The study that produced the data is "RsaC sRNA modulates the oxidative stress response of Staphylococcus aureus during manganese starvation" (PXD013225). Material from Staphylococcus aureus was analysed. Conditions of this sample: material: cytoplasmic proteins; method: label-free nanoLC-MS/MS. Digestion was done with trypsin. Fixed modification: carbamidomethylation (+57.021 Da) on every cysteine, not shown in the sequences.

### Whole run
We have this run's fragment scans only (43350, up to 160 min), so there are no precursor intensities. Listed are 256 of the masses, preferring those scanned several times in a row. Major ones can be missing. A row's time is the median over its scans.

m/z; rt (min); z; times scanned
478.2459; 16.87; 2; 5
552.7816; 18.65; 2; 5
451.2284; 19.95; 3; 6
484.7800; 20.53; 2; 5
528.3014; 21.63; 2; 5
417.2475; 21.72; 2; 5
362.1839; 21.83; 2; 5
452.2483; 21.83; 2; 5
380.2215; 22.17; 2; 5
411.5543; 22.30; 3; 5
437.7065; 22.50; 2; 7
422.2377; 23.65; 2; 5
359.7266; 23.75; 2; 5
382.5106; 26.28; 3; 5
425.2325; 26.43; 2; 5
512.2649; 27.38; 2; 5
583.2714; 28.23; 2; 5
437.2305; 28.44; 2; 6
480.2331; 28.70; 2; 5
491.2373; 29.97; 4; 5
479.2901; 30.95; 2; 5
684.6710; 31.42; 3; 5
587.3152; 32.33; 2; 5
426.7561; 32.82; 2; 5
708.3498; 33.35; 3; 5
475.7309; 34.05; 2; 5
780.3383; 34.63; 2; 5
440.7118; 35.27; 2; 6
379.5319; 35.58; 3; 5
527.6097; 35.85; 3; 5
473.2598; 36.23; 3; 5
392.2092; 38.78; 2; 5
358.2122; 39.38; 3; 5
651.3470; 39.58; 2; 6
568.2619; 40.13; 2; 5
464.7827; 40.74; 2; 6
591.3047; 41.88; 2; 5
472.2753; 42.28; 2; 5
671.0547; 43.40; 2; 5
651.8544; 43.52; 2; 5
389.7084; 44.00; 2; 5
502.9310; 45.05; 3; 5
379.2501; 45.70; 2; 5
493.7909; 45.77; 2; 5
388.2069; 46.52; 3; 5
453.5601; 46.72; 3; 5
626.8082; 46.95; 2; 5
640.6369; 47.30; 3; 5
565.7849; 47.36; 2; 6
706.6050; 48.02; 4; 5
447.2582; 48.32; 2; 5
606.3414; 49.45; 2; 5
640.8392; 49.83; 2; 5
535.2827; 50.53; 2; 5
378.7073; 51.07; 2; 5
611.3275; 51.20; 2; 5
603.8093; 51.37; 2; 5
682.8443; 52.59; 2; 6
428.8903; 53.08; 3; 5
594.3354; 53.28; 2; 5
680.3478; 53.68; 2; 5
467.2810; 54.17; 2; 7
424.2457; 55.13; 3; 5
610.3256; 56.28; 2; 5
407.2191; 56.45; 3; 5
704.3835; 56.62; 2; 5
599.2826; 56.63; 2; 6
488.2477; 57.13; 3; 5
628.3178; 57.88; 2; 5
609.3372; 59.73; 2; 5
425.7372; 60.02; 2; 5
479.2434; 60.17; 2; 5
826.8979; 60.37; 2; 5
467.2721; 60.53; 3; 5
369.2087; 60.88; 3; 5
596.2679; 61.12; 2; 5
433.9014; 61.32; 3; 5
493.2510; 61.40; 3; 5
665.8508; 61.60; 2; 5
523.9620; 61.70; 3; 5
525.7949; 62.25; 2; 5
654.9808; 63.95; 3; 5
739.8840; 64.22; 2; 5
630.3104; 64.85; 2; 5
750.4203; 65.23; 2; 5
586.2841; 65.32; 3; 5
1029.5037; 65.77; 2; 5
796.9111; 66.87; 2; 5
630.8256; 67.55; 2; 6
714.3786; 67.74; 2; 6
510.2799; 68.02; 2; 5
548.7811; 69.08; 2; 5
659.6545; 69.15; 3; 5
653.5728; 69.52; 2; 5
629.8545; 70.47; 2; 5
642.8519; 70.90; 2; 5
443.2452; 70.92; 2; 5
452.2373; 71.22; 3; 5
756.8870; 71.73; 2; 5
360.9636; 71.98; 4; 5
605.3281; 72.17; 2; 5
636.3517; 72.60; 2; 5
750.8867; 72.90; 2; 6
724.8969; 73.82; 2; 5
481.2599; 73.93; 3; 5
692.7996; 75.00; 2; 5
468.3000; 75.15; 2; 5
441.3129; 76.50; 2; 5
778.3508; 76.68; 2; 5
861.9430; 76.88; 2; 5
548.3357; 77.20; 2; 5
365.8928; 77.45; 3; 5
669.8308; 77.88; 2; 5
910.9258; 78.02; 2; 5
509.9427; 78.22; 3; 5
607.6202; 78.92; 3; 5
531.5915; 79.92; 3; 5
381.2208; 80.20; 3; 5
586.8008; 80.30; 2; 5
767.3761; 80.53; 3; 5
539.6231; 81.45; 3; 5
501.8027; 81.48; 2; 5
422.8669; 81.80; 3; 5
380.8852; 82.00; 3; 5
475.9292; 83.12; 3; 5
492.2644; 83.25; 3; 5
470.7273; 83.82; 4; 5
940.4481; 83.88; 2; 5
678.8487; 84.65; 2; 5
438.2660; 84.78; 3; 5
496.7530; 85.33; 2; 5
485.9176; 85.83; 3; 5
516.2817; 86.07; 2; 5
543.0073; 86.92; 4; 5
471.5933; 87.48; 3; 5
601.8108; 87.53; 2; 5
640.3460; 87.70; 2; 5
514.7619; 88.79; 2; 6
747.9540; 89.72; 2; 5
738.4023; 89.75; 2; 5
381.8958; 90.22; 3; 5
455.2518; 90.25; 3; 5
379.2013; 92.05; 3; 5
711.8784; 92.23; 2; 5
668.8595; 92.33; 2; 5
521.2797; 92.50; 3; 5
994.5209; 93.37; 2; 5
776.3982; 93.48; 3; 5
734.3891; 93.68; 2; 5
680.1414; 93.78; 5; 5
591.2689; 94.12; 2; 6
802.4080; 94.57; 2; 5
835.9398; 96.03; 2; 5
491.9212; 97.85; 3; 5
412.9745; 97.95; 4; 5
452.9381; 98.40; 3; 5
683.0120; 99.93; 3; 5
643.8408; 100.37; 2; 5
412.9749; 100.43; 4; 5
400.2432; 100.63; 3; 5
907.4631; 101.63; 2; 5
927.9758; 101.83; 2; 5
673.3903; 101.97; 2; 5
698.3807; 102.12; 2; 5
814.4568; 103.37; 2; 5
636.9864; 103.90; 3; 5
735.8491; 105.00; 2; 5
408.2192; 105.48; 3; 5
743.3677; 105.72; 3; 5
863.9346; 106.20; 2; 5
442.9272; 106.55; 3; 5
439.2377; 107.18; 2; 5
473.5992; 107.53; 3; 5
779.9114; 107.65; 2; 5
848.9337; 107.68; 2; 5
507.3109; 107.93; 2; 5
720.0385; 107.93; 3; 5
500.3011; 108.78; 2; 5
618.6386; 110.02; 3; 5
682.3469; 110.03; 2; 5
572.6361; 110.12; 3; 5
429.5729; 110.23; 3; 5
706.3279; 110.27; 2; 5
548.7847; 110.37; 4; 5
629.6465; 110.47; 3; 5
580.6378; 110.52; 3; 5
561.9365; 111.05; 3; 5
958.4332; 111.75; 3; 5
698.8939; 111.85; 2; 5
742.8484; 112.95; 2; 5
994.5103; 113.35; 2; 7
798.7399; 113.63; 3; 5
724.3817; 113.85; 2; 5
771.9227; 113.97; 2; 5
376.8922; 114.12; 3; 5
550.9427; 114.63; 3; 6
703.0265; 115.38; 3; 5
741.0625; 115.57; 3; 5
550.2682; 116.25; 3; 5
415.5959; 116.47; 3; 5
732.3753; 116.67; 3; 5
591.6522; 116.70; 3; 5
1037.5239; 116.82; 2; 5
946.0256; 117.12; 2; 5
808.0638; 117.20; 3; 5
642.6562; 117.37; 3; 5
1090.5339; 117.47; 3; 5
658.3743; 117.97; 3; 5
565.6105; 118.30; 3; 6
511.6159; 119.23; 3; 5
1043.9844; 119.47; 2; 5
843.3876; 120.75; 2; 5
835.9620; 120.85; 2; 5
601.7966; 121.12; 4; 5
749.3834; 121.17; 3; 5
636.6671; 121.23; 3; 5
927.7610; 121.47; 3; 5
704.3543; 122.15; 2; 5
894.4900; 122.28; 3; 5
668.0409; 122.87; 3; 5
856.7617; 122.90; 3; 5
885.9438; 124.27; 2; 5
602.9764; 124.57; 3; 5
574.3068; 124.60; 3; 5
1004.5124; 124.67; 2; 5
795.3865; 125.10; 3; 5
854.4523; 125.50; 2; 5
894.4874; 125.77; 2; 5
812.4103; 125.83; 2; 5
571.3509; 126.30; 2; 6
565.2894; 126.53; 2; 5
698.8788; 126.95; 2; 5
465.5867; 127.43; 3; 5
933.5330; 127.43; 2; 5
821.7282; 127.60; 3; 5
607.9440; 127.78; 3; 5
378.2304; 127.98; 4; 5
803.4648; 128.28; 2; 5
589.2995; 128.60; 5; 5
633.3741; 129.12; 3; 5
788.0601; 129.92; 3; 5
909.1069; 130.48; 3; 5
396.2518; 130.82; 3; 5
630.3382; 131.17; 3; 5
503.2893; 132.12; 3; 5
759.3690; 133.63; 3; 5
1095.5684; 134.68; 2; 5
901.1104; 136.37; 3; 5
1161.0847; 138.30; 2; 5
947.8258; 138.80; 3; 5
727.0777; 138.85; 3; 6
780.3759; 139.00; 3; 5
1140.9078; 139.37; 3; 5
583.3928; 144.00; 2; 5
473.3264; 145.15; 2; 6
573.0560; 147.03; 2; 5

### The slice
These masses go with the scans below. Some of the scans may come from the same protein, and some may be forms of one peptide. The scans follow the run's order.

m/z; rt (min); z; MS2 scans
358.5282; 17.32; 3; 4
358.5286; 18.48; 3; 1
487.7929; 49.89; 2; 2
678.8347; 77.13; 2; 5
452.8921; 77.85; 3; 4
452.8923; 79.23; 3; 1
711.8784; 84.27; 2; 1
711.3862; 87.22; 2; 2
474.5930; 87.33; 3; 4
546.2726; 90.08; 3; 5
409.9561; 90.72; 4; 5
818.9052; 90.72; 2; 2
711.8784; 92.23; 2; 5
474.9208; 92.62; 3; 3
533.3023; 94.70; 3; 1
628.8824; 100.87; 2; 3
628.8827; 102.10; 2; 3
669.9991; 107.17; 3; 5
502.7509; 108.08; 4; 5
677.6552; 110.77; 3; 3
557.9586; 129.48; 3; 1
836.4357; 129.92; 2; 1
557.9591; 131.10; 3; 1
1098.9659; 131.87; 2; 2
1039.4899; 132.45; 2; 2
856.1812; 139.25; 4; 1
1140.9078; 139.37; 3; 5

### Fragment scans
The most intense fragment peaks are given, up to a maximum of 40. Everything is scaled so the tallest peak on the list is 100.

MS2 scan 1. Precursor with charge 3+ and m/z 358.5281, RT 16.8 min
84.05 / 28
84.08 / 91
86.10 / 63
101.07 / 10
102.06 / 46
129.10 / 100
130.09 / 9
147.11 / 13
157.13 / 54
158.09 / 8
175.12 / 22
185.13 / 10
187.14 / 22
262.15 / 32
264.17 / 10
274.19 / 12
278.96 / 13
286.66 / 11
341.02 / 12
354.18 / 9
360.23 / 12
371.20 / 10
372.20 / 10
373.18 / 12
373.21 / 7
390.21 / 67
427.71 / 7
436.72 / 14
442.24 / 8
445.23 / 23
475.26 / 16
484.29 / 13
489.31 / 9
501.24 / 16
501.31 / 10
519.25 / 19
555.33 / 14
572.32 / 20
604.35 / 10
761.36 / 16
Candidate: KTGNTPDGRK (fairly high)
Ion assignments: 84.08 is imm(K-NH3), 129.10 is y1-H2O, 130.09 is y1-NH3, 147.11 is y1, 286.66 is y5 2+, 360.23 is y3, 475.26 is y4, 572.32 is y5
Probable co-eluting peptide: AIKGNAEQSR (3+), giving 175.12 is y1, 185.13 is b2, 262.15 is y2, 390.21 is y3, 484.29 is b5, 519.25 is y4, 555.33 is b6, 761.36 is y7

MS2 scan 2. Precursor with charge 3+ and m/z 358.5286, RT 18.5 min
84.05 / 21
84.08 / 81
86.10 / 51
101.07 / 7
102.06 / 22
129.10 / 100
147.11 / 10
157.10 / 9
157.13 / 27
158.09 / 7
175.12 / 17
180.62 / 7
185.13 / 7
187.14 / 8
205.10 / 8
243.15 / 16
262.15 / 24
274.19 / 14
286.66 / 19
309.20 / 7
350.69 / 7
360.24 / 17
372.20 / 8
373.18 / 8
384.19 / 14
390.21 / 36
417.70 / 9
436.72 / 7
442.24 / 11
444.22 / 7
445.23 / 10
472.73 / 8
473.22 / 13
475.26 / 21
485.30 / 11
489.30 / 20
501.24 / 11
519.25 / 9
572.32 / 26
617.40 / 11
The same precursor as scan 1, but 2 min later. Recurring here: that scan's y1, y3, y4, y5 and y5 2+.
Candidate: KTGNTPDGRK (fairly high); AIKGNAEQSR (very low)
Ion assignments under the best match: 84.08 is imm(K-NH3), 129.10 is y1-H2O, 147.11 is y1, 180.62 is y3 2+, 286.66 is y5 2+, 360.24 is y3, 384.19 is b4-NH3, 475.26 is y4, 572.32 is y5

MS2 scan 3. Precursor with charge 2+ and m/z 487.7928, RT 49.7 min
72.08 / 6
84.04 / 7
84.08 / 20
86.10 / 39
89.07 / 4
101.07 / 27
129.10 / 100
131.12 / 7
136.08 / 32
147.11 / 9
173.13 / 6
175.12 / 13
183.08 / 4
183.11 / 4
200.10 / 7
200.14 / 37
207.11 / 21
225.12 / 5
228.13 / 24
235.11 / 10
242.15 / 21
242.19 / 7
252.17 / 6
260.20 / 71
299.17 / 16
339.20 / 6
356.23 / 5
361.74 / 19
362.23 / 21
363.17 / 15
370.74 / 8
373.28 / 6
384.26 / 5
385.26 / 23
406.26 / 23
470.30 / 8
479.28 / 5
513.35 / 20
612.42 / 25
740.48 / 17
Candidate: YAQVKPIR (high)
Ion assignments: 72.08 is imm(V), 84.04 is imm(Q-NH3), 84.08 is imm(K-NH3), 86.10 is imm(L/I), 101.07 is imm(Q), 136.08 is imm(Y), 175.12 is y1, 207.11 is a2, 235.11 is b2, 299.17 is int(AQV), 356.23 is int(QVK), 362.23 is y6-NH3 2+, 363.17 is b3, 370.74 is y6 2+, 385.26 is y3, 406.26 is y7 2+, 479.28 is parent-NH3 2+, 513.35 is y4, 612.42 is y5, 740.48 is y6

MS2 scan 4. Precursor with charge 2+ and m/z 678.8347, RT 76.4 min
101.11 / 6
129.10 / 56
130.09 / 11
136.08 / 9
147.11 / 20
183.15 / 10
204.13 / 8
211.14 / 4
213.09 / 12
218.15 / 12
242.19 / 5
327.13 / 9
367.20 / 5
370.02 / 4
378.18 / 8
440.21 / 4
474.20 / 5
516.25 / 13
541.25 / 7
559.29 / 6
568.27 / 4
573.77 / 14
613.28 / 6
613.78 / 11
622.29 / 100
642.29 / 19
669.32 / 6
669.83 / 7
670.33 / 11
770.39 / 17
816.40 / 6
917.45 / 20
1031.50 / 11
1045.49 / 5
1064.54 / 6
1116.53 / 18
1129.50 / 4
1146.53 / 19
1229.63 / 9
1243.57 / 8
Candidate: LPDNFKTYCAK (high)
Ion assignments: 101.11 is imm(K), 129.10 is y1-H2O, 130.09 is y1-NH3, 136.08 is imm(Y), 147.11 is y1, 183.15 is a2, 211.14 is b2, 213.09 is int(PD), 218.15 is y2, 327.13 is int(PDN), 378.18 is y3, 440.21 is b4, 474.20 is int(PDNF), 516.25 is y8 2+, 541.25 is y4, 573.77 is y9 2+, 613.28 is y10-H2O 2+, 613.78 is y10-NH3 2+, 622.29 is y10 2+, 642.29 is y5, 669.83 is parent-H2O 2+, 670.33 is parent-NH3 2+, 770.39 is y6, 917.45 is y7, 1031.50 is y8, 1129.50 is y9-NH3, 1146.53 is y9, 1243.57 is y10
Probable co-eluting peptide: KLAQTFTSNYGK (2+), giving 204.13 is y2, 242.19 is b2, 367.20 is y3, 568.27 is y5, 669.32 is y6, 1045.49 is y9, 1116.53 is y10, 1229.63 is y11

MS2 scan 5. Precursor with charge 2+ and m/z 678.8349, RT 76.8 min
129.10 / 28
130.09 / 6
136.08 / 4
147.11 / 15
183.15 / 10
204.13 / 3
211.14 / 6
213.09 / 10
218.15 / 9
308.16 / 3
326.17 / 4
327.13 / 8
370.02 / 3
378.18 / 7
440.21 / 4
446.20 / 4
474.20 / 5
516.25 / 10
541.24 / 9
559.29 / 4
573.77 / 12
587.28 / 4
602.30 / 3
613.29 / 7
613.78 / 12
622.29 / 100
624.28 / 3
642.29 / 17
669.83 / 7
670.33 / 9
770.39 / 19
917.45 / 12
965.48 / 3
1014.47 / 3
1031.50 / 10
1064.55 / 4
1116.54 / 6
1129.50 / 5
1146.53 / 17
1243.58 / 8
The same precursor as scan 4 and at about the same time. Recurring here: scan 4's y6, y7, y8, y8 2+, y9, y9 2+, y10 and y10 2+.
Candidate: LPDNFKTYCAK (high)
Ion assignments: 129.10 is y1-H2O, 130.09 is y1-NH3, 136.08 is imm(Y), 147.11 is y1, 183.15 is a2, 211.14 is b2, 213.09 is int(PD), 218.15 is y2, 308.16 is b3-H2O, 326.17 is b3, 327.13 is int(PDN), 378.18 is y3, 440.21 is b4, 474.20 is int(PDNF), 516.25 is y8 2+, 541.24 is y4, 559.29 is a5, 573.77 is y9 2+, 587.28 is b5, 602.30 is int(PDNFK), 613.29 is y10-H2O 2+, 613.78 is y10-NH3 2+, 622.29 is y10 2+, 624.28 is y5-H2O, 642.29 is y5, 669.83 is parent-H2O 2+, 670.33 is parent-NH3 2+, 770.39 is y6, 917.45 is y7, 1014.47 is y8-NH3, 1031.50 is y8, 1129.50 is y9-NH3, 1146.53 is y9, 1243.58 is y10

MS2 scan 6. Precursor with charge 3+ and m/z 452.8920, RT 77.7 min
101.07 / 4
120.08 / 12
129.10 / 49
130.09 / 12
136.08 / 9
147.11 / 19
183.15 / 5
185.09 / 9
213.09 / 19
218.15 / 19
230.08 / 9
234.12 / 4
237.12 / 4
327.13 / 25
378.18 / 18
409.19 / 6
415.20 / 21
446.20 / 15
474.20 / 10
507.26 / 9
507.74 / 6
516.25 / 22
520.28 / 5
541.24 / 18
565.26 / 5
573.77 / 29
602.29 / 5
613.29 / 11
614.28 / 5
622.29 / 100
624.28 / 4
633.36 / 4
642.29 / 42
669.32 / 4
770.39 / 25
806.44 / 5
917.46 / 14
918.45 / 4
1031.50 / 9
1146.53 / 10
Same neutral mass as scan 4, in a different charge state. The peaks in common include that scan's y5, y6, y7, y8, y8 2+, y9, y9 2+ and y10 2+.
Candidate: LPDNFKTYCAK (high)
Ion assignments: 120.08 is imm(F), 129.10 is y1-H2O, 130.09 is y1-NH3, 136.08 is imm(Y), 147.11 is y1, 183.15 is a2, 185.09 is int(PD-CO), 213.09 is int(PD), 218.15 is y2, 230.08 is int(DN), 327.13 is int(PDN), 378.18 is y3, 415.20 is y10 3+, 474.20 is int(PDNF), 507.74 is y8-NH3 2+, 516.25 is y8 2+, 541.24 is y4, 565.26 is y9-NH3 2+, 573.77 is y9 2+, 602.29 is int(PDNFK), 613.29 is y10-H2O 2+, 622.29 is y10 2+, 624.28 is y5-H2O, 642.29 is y5, 770.39 is y6, 917.46 is y7, 1031.50 is y8, 1146.53 is y9

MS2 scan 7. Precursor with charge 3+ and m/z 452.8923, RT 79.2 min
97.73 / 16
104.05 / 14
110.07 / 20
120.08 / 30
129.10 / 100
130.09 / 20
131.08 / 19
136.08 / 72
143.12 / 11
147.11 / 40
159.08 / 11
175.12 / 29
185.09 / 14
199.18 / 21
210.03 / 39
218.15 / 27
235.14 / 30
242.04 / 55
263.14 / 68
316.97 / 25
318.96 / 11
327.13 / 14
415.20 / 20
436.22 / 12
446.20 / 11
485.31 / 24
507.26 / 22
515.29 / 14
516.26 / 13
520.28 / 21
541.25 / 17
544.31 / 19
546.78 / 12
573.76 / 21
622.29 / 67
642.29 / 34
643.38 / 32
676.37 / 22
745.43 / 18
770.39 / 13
The same neutral mass as scan 5, in a different charge state, but 2 min later. Shared peaks include scan 5's y1, y2, y4, y5, y6, y9 2+ and y10 2+.
Candidate: LPDNFKTYCAK (high)
Ion assignments: 120.08 is imm(F), 129.10 is y1-H2O, 130.09 is y1-NH3, 136.08 is imm(Y), 147.11 is y1, 218.15 is y2, 327.13 is int(PDN), 415.20 is y10 3+, 541.25 is y4, 573.76 is y9 2+, 622.29 is y10 2+, 642.29 is y5, 770.39 is y6

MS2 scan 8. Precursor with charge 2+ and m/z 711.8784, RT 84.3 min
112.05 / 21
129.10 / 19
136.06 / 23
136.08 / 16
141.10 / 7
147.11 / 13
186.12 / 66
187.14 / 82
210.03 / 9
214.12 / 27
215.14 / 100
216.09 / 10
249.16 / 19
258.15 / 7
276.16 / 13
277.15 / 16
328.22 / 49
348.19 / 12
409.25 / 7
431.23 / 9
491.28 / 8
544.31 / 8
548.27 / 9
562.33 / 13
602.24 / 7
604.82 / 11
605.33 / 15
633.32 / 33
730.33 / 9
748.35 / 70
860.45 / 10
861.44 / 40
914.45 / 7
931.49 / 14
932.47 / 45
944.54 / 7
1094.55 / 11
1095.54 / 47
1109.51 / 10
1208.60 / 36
Candidate: TLLYAIN(deam)GGKDEK (high)
Ion assignments: 129.10 is y1-H2O, 136.08 is imm(Y), 147.11 is y1, 186.12 is int(GK), 187.14 is a2, 215.14 is b2, 249.16 is int(LY-CO), 258.15 is y2-H2O, 276.16 is y2, 277.15 is int(LY), 328.22 is b3, 348.19 is int(LYA), 431.23 is y8 2+, 491.28 is b4, 544.31 is b5-H2O, 548.27 is y10 2+, 562.33 is b5, 604.82 is y11 2+, 633.32 is y6, 730.33 is y7-H2O, 748.35 is y7, 861.44 is y8, 914.45 is y9-H2O, 932.47 is y9, 1095.54 is y10, 1208.60 is y11

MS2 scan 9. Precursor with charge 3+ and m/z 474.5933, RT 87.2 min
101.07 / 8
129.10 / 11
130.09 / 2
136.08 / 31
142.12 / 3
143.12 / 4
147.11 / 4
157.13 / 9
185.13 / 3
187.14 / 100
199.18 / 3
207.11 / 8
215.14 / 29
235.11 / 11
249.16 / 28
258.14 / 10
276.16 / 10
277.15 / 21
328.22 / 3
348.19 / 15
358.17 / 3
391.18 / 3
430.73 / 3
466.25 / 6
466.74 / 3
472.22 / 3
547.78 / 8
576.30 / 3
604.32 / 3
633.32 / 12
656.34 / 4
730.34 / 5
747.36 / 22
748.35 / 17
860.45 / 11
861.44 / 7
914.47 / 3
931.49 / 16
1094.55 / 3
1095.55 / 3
Relative to scan 8, the neutral mass is about 0.98 Da lighter. Shared peaks include scan 8's b2, b3, y1, y2 and y6. Shifted by that mass, divided by the ion's charge: scan 8's y7 to 747.36, y8 to 860.45, y8 2+ to 430.73, y9 to 931.49, y10 to 1094.55.
Candidate: TLLYAINGGKDEK (high)
Ion assignments: 129.10 is y1-H2O, 130.09 is y1-NH3, 136.08 is imm(Y), 147.11 is y1, 157.13 is int(AI-CO), 185.13 is int(AI), 187.14 is a2, 207.11 is int(YA-CO), 215.14 is b2, 235.11 is int(YA), 249.16 is int(LY-CO), 258.14 is y2-H2O, 276.16 is y2, 277.15 is int(LY), 328.22 is b3, 348.19 is int(LYA), 358.17 is int(GGKD), 391.18 is y3, 430.73 is y8 2+, 466.25 is y9 2+, 547.78 is y10 2+, 576.30 is y5, 604.32 is y11 2+, 633.32 is y6, 730.34 is y7-NH3, 747.36 is y7, 860.45 is y8, 914.47 is y9-NH3, 931.49 is y9, 1094.55 is y10, 1095.55 is y10 13C

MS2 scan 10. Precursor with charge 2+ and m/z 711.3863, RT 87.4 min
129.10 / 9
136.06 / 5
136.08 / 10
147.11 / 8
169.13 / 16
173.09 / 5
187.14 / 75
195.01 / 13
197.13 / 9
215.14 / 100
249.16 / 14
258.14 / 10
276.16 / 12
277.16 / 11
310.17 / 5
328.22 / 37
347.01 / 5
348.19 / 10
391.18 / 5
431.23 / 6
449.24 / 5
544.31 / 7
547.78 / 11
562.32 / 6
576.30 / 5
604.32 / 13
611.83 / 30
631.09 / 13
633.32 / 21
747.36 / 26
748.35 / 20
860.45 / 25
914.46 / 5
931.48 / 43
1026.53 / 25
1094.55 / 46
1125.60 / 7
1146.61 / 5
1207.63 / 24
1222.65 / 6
The same neutral mass as scan 9, at another charge and at about the same time. Shared peaks include scan 9's y5, y6, y7, y8, y9, y10, y10 2+ and y11 2+.
Candidate: TLLYAINGGKDEK (high)
Ion assignments: 129.10 is y1-H2O, 136.08 is imm(Y), 147.11 is y1, 187.14 is a2, 197.13 is b2-H2O, 215.14 is b2, 249.16 is int(LY-CO), 258.14 is y2-H2O, 276.16 is y2, 277.16 is int(LY), 328.22 is b3, 348.19 is int(LYA), 391.18 is y3, 544.31 is b5-H2O, 547.78 is y10 2+, 562.32 is b5, 576.30 is y5, 604.32 is y11 2+, 633.32 is y6, 747.36 is y7, 860.45 is y8, 914.46 is y9-NH3, 931.48 is y9, 1094.55 is y10, 1146.61 is b11, 1207.63 is y11

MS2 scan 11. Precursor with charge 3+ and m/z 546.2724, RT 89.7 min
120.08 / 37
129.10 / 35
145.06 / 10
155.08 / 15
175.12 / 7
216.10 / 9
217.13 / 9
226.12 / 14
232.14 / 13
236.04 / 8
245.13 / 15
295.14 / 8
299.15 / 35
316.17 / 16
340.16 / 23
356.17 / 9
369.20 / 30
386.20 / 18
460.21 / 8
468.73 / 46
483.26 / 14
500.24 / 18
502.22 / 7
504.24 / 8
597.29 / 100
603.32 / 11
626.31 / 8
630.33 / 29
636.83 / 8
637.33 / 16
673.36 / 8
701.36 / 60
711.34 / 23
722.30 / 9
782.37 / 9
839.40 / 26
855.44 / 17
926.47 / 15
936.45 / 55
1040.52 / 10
Candidate: KAGEPFAPGANPMHGR (high)
Ion assignments: 120.08 is b3-H2O 2+, 155.08 is int(PG), 175.12 is y1, 217.13 is int(PF-CO), 226.12 is int(APG), 232.14 is y2, 245.13 is int(PF), 299.15 is y5 2+, 316.17 is int(PFA), 340.16 is int(PGAN), 356.17 is y6 2+, 369.20 is y3, 386.20 is b4, 460.21 is y9-NH3 2+, 468.73 is y9 2+, 483.26 is b5, 500.24 is y4, 504.24 is y10 2+, 597.29 is y5, 626.31 is y12 2+, 630.33 is b6, 701.36 is b7, 711.34 is y6, 782.37 is y7, 839.40 is y8, 855.44 is b9, 926.47 is b10, 936.45 is y9, 1040.52 is b11

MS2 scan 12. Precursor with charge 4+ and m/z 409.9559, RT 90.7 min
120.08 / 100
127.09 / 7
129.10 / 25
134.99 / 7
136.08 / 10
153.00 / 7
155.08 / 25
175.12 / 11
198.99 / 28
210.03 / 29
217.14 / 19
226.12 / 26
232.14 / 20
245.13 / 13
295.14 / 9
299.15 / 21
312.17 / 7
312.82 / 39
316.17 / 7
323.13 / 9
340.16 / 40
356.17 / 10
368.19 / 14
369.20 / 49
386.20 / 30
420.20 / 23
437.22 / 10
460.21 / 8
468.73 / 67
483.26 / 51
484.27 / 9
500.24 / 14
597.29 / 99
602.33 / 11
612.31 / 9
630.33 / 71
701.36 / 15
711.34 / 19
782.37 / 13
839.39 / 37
The same neutral mass as scan 11, at another charge. Shared peaks include that scan's y4, y5, y5 2+, y6, y6 2+, y7, y8 and y9 2+.
Candidate: KAGEPFAPGANPMHGR (high)
Ion assignments: 120.08 is b3-H2O 2+, 127.09 is int(PG-CO), 155.08 is int(PG), 175.12 is y1, 226.12 is int(APG), 232.14 is y2, 245.13 is int(PF), 299.15 is y5 2+, 312.82 is y9 3+, 316.17 is int(PFA), 340.16 is int(PGAN), 356.17 is y6 2+, 368.19 is b4-H2O, 369.20 is y3, 386.20 is b4, 420.20 is y8 2+, 437.22 is int(PGANP), 460.21 is y9-NH3 2+, 468.73 is y9 2+, 483.26 is b5, 500.24 is y4, 597.29 is y5, 602.33 is a6, 612.31 is b6-H2O, 630.33 is b6, 701.36 is b7, 711.34 is y6, 782.37 is y7, 839.39 is y8

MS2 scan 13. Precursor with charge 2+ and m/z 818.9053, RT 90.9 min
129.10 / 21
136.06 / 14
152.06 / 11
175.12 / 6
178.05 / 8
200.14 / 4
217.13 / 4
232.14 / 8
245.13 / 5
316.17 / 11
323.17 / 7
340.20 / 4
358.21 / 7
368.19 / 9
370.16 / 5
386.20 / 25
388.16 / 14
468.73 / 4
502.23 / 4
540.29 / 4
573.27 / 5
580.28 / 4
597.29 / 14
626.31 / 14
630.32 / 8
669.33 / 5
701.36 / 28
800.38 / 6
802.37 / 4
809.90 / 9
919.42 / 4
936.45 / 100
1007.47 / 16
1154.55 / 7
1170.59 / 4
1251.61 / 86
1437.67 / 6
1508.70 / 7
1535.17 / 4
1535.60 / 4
The same neutral mass as scan 11, at another charge. Shared peaks include scan 11's b6, b7, y1, y2, y5, y9, y9 2+ and y12 2+.
Candidate: KAGEPFAPGANPMHGR (high)
Ion assignments: 175.12 is y1, 200.14 is b2, 217.13 is int(PF-CO), 232.14 is y2, 245.13 is int(PF), 316.17 is int(PFA), 358.21 is a4, 368.19 is b4-H2O, 386.20 is b4, 468.73 is y9 2+, 597.29 is y5, 626.31 is y12 2+, 630.32 is b6, 701.36 is b7, 809.90 is parent-H2O 2+, 919.42 is y9-NH3, 936.45 is y9, 1007.47 is y10, 1154.55 is y11, 1251.61 is y12, 1437.67 is y14, 1508.70 is y15

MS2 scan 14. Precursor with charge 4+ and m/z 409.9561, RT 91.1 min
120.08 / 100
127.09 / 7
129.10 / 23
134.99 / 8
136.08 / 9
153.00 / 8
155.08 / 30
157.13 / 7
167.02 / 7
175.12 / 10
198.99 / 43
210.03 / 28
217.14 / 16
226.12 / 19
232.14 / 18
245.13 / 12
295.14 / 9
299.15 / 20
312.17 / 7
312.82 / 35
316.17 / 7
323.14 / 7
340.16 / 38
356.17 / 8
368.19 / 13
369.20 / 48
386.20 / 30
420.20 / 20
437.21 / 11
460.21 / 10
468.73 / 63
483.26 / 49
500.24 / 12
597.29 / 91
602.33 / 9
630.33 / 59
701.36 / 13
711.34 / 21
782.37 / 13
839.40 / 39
Same neutral mass as scan 11, in a different charge state. Shared peaks include scan 11's y4, y5, y5 2+, y6, y6 2+, y7, y8 and y9 2+.
Candidate: KAGEPFAPGANPMHGR (high)
Ion assignments: 120.08 is b3-H2O 2+, 127.09 is int(PG-CO), 155.08 is int(PG), 175.12 is y1, 217.14 is int(PF-CO), 226.12 is int(APG), 232.14 is y2, 245.13 is int(PF), 299.15 is y5 2+, 312.82 is y9 3+, 316.17 is int(PFA), 340.16 is int(PGAN), 356.17 is y6 2+, 368.19 is b4-H2O, 369.20 is y3, 386.20 is b4, 420.20 is y8 2+, 437.21 is int(PGANP), 460.21 is y9-NH3 2+, 468.73 is y9 2+, 483.26 is b5, 500.24 is y4, 597.29 is y5, 602.33 is a6, 630.33 is b6, 701.36 is b7, 711.34 is y6, 782.37 is y7, 839.40 is y8

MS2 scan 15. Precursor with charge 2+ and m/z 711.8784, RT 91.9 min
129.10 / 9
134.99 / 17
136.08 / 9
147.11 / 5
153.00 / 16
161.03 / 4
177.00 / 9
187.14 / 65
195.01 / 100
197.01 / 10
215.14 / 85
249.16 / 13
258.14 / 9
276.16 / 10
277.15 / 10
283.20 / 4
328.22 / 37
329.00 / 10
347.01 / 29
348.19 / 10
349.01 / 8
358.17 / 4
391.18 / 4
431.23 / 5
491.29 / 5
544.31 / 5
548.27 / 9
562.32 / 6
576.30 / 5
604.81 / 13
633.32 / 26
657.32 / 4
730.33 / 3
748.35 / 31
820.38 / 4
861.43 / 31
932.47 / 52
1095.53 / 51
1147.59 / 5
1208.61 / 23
Same precursor as scan 8, but 8 min later. The peaks in common include that scan's y6, y7, y8, y9, y10, y10 2+, y11 and y11 2+.
Candidate: TLLYAIN(deam)GGKDEK (high)
Ion assignments: 129.10 is y1-H2O, 136.08 is imm(Y), 147.11 is y1, 187.14 is a2, 215.14 is b2, 249.16 is int(LY-CO), 258.14 is y2-H2O, 276.16 is y2, 277.15 is int(LY), 328.22 is b3, 348.19 is int(LYA), 358.17 is int(N(deam)GGK), 391.18 is y3, 491.29 is b4, 544.31 is b5-H2O, 548.27 is y10 2+, 562.32 is b5, 576.30 is y5, 604.81 is y11 2+, 633.32 is y6, 730.33 is y7-H2O, 748.35 is y7, 861.43 is y8, 932.47 is y9, 1095.53 is y10, 1147.59 is b11, 1208.61 is y11

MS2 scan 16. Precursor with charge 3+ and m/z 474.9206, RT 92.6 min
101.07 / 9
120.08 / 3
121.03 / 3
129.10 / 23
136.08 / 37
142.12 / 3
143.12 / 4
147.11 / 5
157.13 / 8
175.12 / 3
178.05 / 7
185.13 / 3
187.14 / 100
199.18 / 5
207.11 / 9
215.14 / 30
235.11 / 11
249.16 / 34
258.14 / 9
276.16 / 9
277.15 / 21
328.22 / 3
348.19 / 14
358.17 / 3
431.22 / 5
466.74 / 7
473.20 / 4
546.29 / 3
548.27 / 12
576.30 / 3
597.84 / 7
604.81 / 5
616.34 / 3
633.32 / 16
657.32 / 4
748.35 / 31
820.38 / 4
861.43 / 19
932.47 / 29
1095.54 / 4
The same neutral mass as scan 8, at another charge, but 8 min later. Shared peaks include scan 8's y6, y7, y8, y8 2+, y9, y10, y10 2+ and y11 2+.
Candidate: TLLYAIN(deam)GGKDEK (high)
Ion assignments: 129.10 is y1-H2O, 136.08 is imm(Y), 147.11 is y1, 157.13 is int(AI-CO), 185.13 is int(AI), 187.14 is a2, 207.11 is int(YA-CO), 215.14 is b2, 235.11 is int(YA), 249.16 is int(LY-CO), 258.14 is y2-H2O, 276.16 is y2, 277.15 is int(LY), 328.22 is b3, 348.19 is int(LYA), 358.17 is int(N(deam)GGK), 431.22 is y8 2+, 466.74 is y9 2+, 548.27 is y10 2+, 576.30 is y5, 604.81 is y11 2+, 633.32 is y6, 748.35 is y7, 861.43 is y8, 932.47 is y9, 1095.54 is y10

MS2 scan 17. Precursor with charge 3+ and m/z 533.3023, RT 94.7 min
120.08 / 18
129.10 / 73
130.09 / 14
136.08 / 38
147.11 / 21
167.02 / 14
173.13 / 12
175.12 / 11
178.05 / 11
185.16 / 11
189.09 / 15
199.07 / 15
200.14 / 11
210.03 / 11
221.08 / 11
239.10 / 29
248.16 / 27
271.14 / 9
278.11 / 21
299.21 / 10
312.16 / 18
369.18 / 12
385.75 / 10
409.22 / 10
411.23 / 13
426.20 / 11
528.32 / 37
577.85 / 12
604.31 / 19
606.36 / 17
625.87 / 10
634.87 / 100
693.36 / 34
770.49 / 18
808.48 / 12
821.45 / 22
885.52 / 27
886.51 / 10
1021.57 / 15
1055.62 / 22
Candidate: ESIGGVGIDGRPLVTK (high)
Ion assignments: 129.10 is y1-H2O, 130.09 is y1-NH3, 147.11 is y1, 189.09 is a2, 199.07 is b2-H2O, 248.16 is y2, 271.14 is int(GGVG), 312.16 is b3-H2O, 369.18 is b4-H2O, 385.75 is y7 2+, 426.20 is b5-H2O, 528.32 is y10 2+, 577.85 is y11 2+, 606.36 is y12 2+, 625.87 is y13-H2O 2+, 634.87 is y13 2+, 770.49 is y7, 885.52 is y8, 1055.62 is y10

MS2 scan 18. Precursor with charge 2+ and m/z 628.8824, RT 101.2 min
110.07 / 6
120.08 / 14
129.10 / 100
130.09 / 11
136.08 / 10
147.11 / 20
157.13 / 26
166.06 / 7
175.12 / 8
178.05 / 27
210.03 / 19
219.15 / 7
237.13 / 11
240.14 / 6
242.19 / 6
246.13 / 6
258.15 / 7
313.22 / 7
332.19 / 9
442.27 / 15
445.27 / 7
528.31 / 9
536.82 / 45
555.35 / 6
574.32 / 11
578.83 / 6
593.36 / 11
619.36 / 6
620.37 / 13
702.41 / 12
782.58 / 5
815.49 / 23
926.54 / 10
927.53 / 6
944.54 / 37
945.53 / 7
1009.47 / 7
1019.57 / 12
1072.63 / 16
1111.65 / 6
Candidate: ALKELKELGQK (high)
Ion assignments: 129.10 is y1-H2O, 130.09 is y1-NH3, 147.11 is y1, 157.13 is a2, 242.19 is int(LK), 258.15 is y2-NH3, 313.22 is b3, 332.19 is y3, 442.27 is b4, 445.27 is y4, 528.31 is y9-NH3 2+, 536.82 is y9 2+, 555.35 is b5, 574.32 is y5, 593.36 is y10 2+, 620.37 is parent-NH3 2+, 702.41 is y6, 815.49 is y7, 926.54 is y8-H2O, 927.53 is y8-NH3, 944.54 is y8, 1072.63 is y9

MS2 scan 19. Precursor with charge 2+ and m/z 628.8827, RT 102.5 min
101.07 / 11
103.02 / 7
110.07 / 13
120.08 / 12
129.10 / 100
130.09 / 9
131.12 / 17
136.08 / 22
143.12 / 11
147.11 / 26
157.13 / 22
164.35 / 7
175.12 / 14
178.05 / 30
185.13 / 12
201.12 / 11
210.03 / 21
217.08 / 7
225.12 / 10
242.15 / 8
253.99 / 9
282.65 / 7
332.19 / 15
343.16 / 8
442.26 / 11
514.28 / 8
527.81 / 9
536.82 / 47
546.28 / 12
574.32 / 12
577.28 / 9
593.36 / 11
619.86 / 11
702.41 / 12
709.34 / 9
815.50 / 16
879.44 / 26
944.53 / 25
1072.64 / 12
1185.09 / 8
The same precursor as scan 18. Recurring here: that scan's y3, y5, y6, y7, y8, y9, y9 2+ and y10 2+.
Candidate: ALKELKELGQK (high)
Ion assignments: 101.07 is imm(Q), 129.10 is y1-H2O, 130.09 is y1-NH3, 147.11 is y1, 157.13 is a2, 185.13 is b2, 332.19 is y3, 442.26 is b4, 527.81 is y9-H2O 2+, 536.82 is y9 2+, 574.32 is y5, 593.36 is y10 2+, 702.41 is y6, 815.50 is y7, 944.53 is y8, 1072.64 is y9

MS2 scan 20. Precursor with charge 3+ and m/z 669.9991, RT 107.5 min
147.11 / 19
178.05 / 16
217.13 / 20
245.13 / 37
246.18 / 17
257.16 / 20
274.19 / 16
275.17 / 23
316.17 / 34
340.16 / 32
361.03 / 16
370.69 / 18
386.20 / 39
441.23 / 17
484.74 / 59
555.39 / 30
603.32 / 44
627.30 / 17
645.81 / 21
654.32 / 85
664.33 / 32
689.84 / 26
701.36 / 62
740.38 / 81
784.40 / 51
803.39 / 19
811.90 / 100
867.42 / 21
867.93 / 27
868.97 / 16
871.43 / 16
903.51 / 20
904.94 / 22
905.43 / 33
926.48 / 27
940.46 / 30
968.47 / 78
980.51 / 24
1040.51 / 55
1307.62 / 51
Compared with scan 13, this peptide measures about 371.18 Da heavier. Recurring here: that scan's b4 and b7. Moved by the same mass, divided by the ion's charge: scan 13's y2 to 603.32 (y5 here), y5 to 968.47 (y8 here), y9 to 1307.62 (y12 here), y9 2+ to 654.32 (y12 2+ here), y12 2+ to 811.90 (y15 2+ here).
Candidate: KAGEPFAPGANPMHGRDQK (high)
Ion assignments: 147.11 is y1, 217.13 is int(PF-CO), 245.13 is int(PF), 257.16 is b3, 275.17 is y2, 316.17 is int(PFA), 340.16 is int(PGAN), 370.69 is y6 2+, 386.20 is b4, 484.74 is y8 2+, 603.32 is y5, 645.81 is y12-NH3 2+, 654.32 is y12 2+, 664.33 is parent-NH3 3+, 689.84 is y13 2+, 701.36 is b7, 740.38 is y6, 803.39 is y15-NH3 2+, 811.90 is y15 2+, 867.42 is b17 2+, 867.93 is b17 2+ 13C, 871.43 is y7, 904.94 is y17 2+, 905.43 is y17 2+ 13C, 926.48 is b10, 940.46 is y18 2+, 968.47 is y8, 1040.51 is b11, 1307.62 is y12

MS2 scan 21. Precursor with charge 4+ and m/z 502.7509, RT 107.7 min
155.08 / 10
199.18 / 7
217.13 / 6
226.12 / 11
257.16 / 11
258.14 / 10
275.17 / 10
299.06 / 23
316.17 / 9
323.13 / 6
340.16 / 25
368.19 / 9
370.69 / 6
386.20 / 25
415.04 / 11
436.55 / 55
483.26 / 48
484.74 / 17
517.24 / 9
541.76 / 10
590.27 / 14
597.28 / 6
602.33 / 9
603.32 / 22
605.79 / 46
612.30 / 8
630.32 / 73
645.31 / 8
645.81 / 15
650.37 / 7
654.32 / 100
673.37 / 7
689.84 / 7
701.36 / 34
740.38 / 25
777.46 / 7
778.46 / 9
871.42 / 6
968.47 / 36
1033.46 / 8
Same neutral mass as scan 20, in a different charge state and at about the same time. The peaks in common include scan 20's y5, y6, y6 2+, y7, y8, y8 2+, y12 2+ and y13 2+.
Candidate: KAGEPFAPGANPMHGRDQK (high)
Ion assignments: 155.08 is int(PG), 226.12 is int(APG), 257.16 is b3, 258.14 is y2-NH3, 275.17 is y2, 316.17 is int(PFA), 340.16 is int(PGAN), 368.19 is b4-H2O, 370.69 is y6 2+, 386.20 is b4, 436.55 is y12 3+, 483.26 is b5, 484.74 is y8 2+, 541.76 is y9 2+, 597.28 is y11-NH3 2+, 602.33 is a6, 603.32 is y5, 605.79 is y11 2+, 630.32 is b6, 645.31 is y12-H2O 2+, 645.81 is y12-NH3 2+, 654.32 is y12 2+, 673.37 is a7, 689.84 is y13 2+, 701.36 is b7, 740.38 is y6, 871.42 is y7, 968.47 is y8

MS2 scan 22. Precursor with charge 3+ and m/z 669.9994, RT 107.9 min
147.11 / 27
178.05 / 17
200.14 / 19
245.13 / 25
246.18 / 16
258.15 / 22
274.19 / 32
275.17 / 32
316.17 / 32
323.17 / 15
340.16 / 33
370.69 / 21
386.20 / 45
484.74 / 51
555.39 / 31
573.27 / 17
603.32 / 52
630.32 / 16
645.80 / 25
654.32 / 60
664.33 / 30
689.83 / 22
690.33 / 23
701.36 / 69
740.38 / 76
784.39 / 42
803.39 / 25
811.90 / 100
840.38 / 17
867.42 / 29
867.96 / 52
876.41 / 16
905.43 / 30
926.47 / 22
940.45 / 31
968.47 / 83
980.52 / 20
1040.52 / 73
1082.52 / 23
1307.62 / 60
The same precursor as scan 20 and at about the same time. Recurring here: that scan's y6 2+, y8, y8 2+, y12, y12 2+, y13 2+, y15 2+ and y18 2+.
Candidate: KAGEPFAPGANPMHGRDQK (high)
Ion assignments: 147.11 is y1, 200.14 is b2, 245.13 is int(PF), 258.15 is y2-NH3, 275.17 is y2, 316.17 is int(PFA), 340.16 is int(PGAN), 370.69 is y6 2+, 386.20 is b4, 484.74 is y8 2+, 603.32 is y5, 630.32 is b6, 645.80 is y12-NH3 2+, 654.32 is y12 2+, 664.33 is parent-NH3 3+, 689.83 is y13 2+, 690.33 is y13 2+ 13C, 701.36 is b7, 740.38 is y6, 803.39 is y15-NH3 2+, 811.90 is y15 2+, 867.42 is b17 2+, 876.41 is y16 2+, 926.47 is b10, 940.45 is y18 2+, 968.47 is y8, 1040.52 is b11, 1082.52 is y9, 1307.62 is y12

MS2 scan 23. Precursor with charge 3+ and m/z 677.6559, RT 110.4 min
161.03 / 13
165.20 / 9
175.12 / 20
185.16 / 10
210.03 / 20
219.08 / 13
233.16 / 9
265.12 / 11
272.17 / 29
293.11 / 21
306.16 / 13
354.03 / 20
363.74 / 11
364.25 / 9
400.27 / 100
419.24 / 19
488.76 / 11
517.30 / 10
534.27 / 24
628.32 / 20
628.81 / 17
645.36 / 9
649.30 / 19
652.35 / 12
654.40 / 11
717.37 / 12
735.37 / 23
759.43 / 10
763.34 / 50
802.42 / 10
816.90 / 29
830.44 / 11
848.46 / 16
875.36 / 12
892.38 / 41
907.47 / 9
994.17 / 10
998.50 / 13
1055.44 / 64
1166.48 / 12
Candidate: MSIKTSSIQYENDDIMR (high)
Ion assignments: 175.12 is y1, 219.08 is b2, 265.12 is int(YE-CO), 293.11 is int(YE), 306.16 is y2, 419.24 is y3, 488.76 is b9 2+, 534.27 is y4, 649.30 is y5, 717.37 is b7-H2O, 735.37 is b7, 763.34 is y6, 830.44 is b8-H2O, 848.46 is b8, 875.36 is y7-NH3, 892.38 is y7, 1055.44 is y8, 1166.48 is y9-NH3

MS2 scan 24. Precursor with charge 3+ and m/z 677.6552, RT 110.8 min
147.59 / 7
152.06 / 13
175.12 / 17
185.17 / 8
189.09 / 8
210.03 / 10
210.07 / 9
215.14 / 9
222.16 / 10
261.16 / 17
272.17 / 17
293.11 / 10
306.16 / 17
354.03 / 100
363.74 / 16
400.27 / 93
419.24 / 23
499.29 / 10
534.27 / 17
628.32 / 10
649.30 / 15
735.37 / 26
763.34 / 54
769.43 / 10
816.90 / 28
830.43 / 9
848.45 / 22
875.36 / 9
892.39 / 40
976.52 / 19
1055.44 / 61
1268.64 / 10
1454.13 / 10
The same precursor as scan 23 and at about the same time. Recurring here: scan 23's y1, y2, y3, y4, y5, y6, y7 and y8.
Candidate: MSIKTSSIQYENDDIMR (high)
Ion assignments: 175.12 is y1, 189.09 is int(TS), 293.11 is int(YE), 306.16 is y2, 419.24 is y3, 534.27 is y4, 649.30 is y5, 735.37 is b7, 763.34 is y6, 848.45 is b8, 875.36 is y7-NH3, 892.39 is y7, 976.52 is b9, 1055.44 is y8

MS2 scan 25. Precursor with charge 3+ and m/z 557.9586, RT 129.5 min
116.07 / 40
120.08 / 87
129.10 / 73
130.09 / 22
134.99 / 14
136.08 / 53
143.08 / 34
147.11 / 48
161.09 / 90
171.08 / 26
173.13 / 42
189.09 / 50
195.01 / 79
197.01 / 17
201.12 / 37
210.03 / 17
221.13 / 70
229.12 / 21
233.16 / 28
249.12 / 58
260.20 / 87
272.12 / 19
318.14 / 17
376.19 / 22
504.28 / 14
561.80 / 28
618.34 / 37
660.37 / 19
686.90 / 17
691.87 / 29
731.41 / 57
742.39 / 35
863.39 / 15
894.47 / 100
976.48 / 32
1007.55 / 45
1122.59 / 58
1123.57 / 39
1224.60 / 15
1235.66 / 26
Candidate: TSTFLDIYAERDLK (high)
Ion assignments: 120.08 is imm(F), 129.10 is y1-H2O, 130.09 is y1-NH3, 136.08 is imm(Y), 147.11 is y1, 161.09 is a2, 171.08 is b2-H2O, 189.09 is b2, 201.12 is int(LD-CO), 221.13 is int(TF-CO), 229.12 is int(LD), 249.12 is int(TF), 260.20 is y2, 272.12 is b3-H2O, 376.19 is int(FLD), 504.28 is y8 2+, 561.80 is y9 2+, 618.34 is y10 2+, 660.37 is y5, 691.87 is y11 2+, 731.41 is y6, 742.39 is y12 2+, 894.47 is y7, 1007.55 is y8, 1122.59 is y9, 1235.66 is y10

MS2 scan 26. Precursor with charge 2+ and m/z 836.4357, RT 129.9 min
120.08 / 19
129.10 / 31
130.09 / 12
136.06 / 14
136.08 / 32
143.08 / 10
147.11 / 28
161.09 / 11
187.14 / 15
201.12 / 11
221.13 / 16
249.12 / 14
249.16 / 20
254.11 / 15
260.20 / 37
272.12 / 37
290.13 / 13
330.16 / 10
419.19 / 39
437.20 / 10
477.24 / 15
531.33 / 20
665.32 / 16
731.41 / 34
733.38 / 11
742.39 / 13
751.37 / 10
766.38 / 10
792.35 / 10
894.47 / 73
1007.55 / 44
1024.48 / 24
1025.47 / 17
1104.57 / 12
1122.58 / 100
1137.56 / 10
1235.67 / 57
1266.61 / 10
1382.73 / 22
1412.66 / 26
The same neutral mass as scan 25, at another charge and at about the same time. Recurring here: that scan's y1, y2, y6, y7, y8, y9, y10 and y12 2+.
Candidate: TSTFLDIYAERDLK (high)
Ion assignments: 120.08 is imm(F), 129.10 is y1-H2O, 130.09 is y1-NH3, 136.08 is imm(Y), 147.11 is y1, 161.09 is a2, 221.13 is int(TF-CO), 249.12 is int(TF), 260.20 is y2, 272.12 is b3-H2O, 290.13 is b3, 419.19 is b4-H2O, 437.20 is b4, 477.24 is int(TFLD), 531.33 is y4, 665.32 is b6, 731.41 is y6, 733.38 is y12-H2O 2+, 742.39 is y12 2+, 894.47 is y7, 1007.55 is y8, 1104.57 is y9-H2O, 1122.58 is y9, 1235.67 is y10, 1382.73 is y11, 1412.66 is b12

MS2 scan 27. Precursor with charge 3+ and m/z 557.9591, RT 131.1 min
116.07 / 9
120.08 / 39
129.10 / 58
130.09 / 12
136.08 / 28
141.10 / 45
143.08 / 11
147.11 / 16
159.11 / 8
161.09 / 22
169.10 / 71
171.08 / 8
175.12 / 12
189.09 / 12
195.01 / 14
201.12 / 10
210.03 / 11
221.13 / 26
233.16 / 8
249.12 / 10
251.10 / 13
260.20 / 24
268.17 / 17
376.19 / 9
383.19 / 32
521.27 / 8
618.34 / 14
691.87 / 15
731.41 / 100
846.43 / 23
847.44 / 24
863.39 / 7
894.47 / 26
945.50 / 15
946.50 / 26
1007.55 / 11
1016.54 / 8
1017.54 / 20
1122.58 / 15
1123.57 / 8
The same neutral mass as scan 26, at another charge. Shared peaks include that scan's y1, y2, y6, y7, y8 and y9.
Candidate: TSTFLDIYAERDLK (high)
Ion assignments: 120.08 is imm(F), 129.10 is y1-H2O, 130.09 is y1-NH3, 136.08 is imm(Y), 147.11 is y1, 161.09 is a2, 171.08 is b2-H2O, 189.09 is b2, 221.13 is int(TF-CO), 249.12 is int(TF), 260.20 is y2, 376.19 is int(FLD), 618.34 is y10 2+, 691.87 is y11 2+, 731.41 is y6, 894.47 is y7, 1007.55 is y8, 1122.58 is y9

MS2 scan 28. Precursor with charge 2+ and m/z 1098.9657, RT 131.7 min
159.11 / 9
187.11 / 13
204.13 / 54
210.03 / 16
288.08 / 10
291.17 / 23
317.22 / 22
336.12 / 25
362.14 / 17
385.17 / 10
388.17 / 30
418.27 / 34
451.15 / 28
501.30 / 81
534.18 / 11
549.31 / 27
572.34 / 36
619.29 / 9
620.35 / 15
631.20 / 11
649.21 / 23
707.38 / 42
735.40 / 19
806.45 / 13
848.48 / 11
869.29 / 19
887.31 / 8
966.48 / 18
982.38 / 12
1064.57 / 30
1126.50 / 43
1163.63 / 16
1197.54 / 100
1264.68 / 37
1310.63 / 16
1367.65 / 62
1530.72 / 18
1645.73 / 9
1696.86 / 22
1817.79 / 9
Candidate: ESYGDDYGIACCVSAMTIGK (high)
Ion assignments: 187.11 is y2-NH3, 204.13 is y2, 288.08 is int(GDD), 317.22 is y3, 336.12 is int(YGD), 362.14 is b3-H2O, 418.27 is y4, 451.15 is int(YGDD), 534.18 is b5-H2O, 549.31 is y5, 620.35 is y6, 649.21 is b6-H2O, 707.38 is y7, 806.45 is y8, 869.29 is b8-H2O, 887.31 is b8, 966.48 is y9, 982.38 is b9-H2O, 1126.50 is y10, 1197.54 is y11, 1310.63 is y12, 1367.65 is y13, 1530.72 is y14, 1645.73 is y15, 1817.79 is y17

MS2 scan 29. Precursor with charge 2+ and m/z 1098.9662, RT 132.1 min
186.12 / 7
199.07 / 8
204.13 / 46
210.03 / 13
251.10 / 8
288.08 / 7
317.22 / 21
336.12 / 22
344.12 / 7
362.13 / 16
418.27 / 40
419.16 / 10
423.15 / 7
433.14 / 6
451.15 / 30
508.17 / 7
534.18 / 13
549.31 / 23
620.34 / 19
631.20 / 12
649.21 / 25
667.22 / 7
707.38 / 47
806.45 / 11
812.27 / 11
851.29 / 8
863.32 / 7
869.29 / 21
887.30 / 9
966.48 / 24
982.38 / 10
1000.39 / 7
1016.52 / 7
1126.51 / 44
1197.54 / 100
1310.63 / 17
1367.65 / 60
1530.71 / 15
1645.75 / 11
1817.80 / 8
Same precursor as scan 28 and at about the same time. Shared peaks include scan 28's y8, y9, y10, y11, y12, y13, y14 and y15.
Candidate: ESYGDDYGIACCVSAMTIGK (high)
Ion assignments: 186.12 is y2-H2O, 199.07 is b2-H2O, 204.13 is y2, 251.10 is int(SY), 288.08 is int(GDD), 317.22 is y3, 336.12 is int(YGD), 362.13 is b3-H2O, 418.27 is y4, 419.16 is b4-H2O, 423.15 is int(SYGD), 451.15 is int(YGDD), 534.18 is b5-H2O, 549.31 is y5, 620.34 is y6, 649.21 is b6-H2O, 667.22 is b6, 707.38 is y7, 806.45 is y8, 812.27 is b7-H2O, 869.29 is b8-H2O, 887.30 is b8, 966.48 is y9, 982.38 is b9-H2O, 1000.39 is b9, 1126.51 is y10, 1197.54 is y11, 1310.63 is y12, 1367.65 is y13, 1530.71 is y14, 1645.75 is y15

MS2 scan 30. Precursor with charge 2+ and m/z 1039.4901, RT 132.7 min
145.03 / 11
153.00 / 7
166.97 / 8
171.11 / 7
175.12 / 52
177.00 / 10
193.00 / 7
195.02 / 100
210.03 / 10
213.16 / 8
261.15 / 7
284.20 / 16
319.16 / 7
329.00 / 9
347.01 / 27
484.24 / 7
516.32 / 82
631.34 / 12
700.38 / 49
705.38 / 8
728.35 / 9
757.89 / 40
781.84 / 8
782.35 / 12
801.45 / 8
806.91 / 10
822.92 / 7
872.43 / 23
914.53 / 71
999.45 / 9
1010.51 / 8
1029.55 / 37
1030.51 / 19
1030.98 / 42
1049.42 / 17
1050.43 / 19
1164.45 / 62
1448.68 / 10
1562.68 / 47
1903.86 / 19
Candidate: YGNNDDRVDDIAVDLVER (high)
Ion assignments: 171.11 is int(AV), 175.12 is y1, 213.16 is int(LV), 284.20 is int(IAV), 516.32 is y4, 631.34 is y5, 700.38 is y12 2+, 757.89 is y13 2+, 781.84 is b14 2+, 801.45 is y7, 872.43 is y15 2+, 914.53 is y8, 1029.55 is y9, 1030.98 is parent-NH3 2+, 1049.42 is b9, 1164.45 is b10, 1562.68 is b14, 1903.86 is b17

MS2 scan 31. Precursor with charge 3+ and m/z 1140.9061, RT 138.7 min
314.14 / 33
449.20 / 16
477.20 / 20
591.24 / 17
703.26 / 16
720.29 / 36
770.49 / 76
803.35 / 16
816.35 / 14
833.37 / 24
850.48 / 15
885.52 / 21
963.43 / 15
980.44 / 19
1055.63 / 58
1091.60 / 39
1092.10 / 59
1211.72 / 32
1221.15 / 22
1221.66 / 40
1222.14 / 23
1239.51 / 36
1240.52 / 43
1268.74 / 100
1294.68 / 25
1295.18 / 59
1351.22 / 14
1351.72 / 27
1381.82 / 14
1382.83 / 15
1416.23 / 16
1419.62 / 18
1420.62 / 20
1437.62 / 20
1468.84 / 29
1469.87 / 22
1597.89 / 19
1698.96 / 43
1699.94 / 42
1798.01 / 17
Relative to scan 17, this peptide measures about 1822.81 Da heavier. Recurring here: that scan's y7, y8 and y10.
Candidate: TPDYNELFSGDPTWVTESIGGVGIDGRPLVTK (high)
Ion assignments: 314.14 is b3, 449.20 is a4, 477.20 is b4, 591.24 is b5, 703.26 is b6-NH3, 720.29 is b6, 770.49 is y7, 816.35 is b7-NH3, 833.37 is b7, 885.52 is y8, 980.44 is b8, 1055.63 is y10, 1091.60 is y21 2+, 1092.10 is y21 2+ 13C, 1211.72 is y12, 1221.15 is y24 2+, 1221.66 is y24 2+ 13C, 1239.51 is b11, 1240.52 is b11 13C, 1268.74 is y13, 1294.68 is y25 2+, 1295.18 is y25 2+ 13C, 1351.22 is y26 2+, 1351.72 is y26 2+ 13C, 1381.82 is y14, 1382.83 is y14 13C, 1419.62 is b13-H2O, 1420.62 is b13-H2O 13C, 1437.62 is b13, 1468.84 is y15, 1597.89 is y16, 1698.96 is y17, 1798.01 is y18

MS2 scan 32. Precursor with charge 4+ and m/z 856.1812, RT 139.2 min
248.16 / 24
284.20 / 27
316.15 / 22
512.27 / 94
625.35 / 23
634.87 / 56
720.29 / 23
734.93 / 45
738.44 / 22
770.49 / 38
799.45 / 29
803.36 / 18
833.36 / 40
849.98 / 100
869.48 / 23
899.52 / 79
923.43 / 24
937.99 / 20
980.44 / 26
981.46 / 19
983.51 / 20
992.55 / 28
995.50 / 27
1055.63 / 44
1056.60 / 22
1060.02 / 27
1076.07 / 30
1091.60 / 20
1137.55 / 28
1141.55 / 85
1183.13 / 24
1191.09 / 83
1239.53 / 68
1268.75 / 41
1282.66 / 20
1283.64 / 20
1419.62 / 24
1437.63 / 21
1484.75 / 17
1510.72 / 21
Candidate: TPDYNELFSGDPTWVTESIGGVGIDGRPLVTK as its M+1 isotope (fairly high)
Ion assignments: 248.16 is y2, 634.87 is y13 2+, 720.29 is b6, 734.93 is y15 2+, 770.49 is y7, 799.45 is y16 2+, 833.36 is b7, 849.98 is y17 2+, 899.52 is y18 2+, 980.44 is b8, 992.55 is y19 2+, 1055.63 is y10, 1091.60 is y21 2+, 1239.53 is b11, 1268.75 is y13, 1419.62 is b13-H2O, 1437.63 is b13

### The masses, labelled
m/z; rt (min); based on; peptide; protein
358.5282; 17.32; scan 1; KTGNTPDGRK; pflB
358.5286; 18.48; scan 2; KTGNTPDGRK; pflB
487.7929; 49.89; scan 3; YAQVKPIR; pflB
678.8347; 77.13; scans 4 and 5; LPDNFKTYCAK; pflB
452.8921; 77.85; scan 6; LPDNFKTYCAK; pflB
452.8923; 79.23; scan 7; LPDNFKTYCAK; pflB
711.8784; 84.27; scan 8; TLLYAIN(deam)GGKDEK; pflB
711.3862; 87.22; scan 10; TLLYAINGGKDEK; pflB
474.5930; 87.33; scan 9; TLLYAINGGKDEK; pflB
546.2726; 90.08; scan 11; KAGEPFAPGANPMHGR; pflB
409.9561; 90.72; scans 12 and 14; KAGEPFAPGANPMHGR; pflB
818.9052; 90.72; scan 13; KAGEPFAPGANPMHGR; pflB
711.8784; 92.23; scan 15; TLLYAIN(deam)GGKDEK; pflB
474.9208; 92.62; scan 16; TLLYAIN(deam)GGKDEK; pflB
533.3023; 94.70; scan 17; ESIGGVGIDGRPLVTK; pflB
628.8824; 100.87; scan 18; ALKELKELGQK; pflB
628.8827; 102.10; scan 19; ALKELKELGQK; pflB
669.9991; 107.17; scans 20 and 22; KAGEPFAPGANPMHGRDQK; pflB
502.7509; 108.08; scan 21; KAGEPFAPGANPMHGRDQK; pflB
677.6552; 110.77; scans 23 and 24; MSIKTSSIQYENDDIMR; pflB
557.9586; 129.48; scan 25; TSTFLDIYAERDLK; pflB
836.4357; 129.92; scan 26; TSTFLDIYAERDLK; pflB
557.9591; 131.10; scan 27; TSTFLDIYAERDLK; pflB
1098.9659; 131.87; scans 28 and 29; ESYGDDYGIACCVSAMTIGK; pflB
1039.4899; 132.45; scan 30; YGNNDDRVDDIAVDLVER; pflB
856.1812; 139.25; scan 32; TPDYNELFSGDPTWVTESIGGVGIDGRPLVTK as its M+1 isotope; pflB
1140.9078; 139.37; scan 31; TPDYNELFSGDPTWVTESIGGVGIDGRPLVTK; pflB

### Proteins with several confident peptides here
- Scans 1, 2, 3, 4, 5, 6, 7, 8, 9, 10, 11, 12, 13, 14, 15, 16, 17, 18, 19, 20, 21, 22, 23, 24, 25, 26, 27, 28, 29, 30, 31 and 32: 13 peptides of Formate acetyltransferase (pflB, Q99WZ7). These scans cover residues 225-235, 275-288, 316-347, 375-422, 436-448, 536-543, 561-578 and 610-637 of its 749 residues.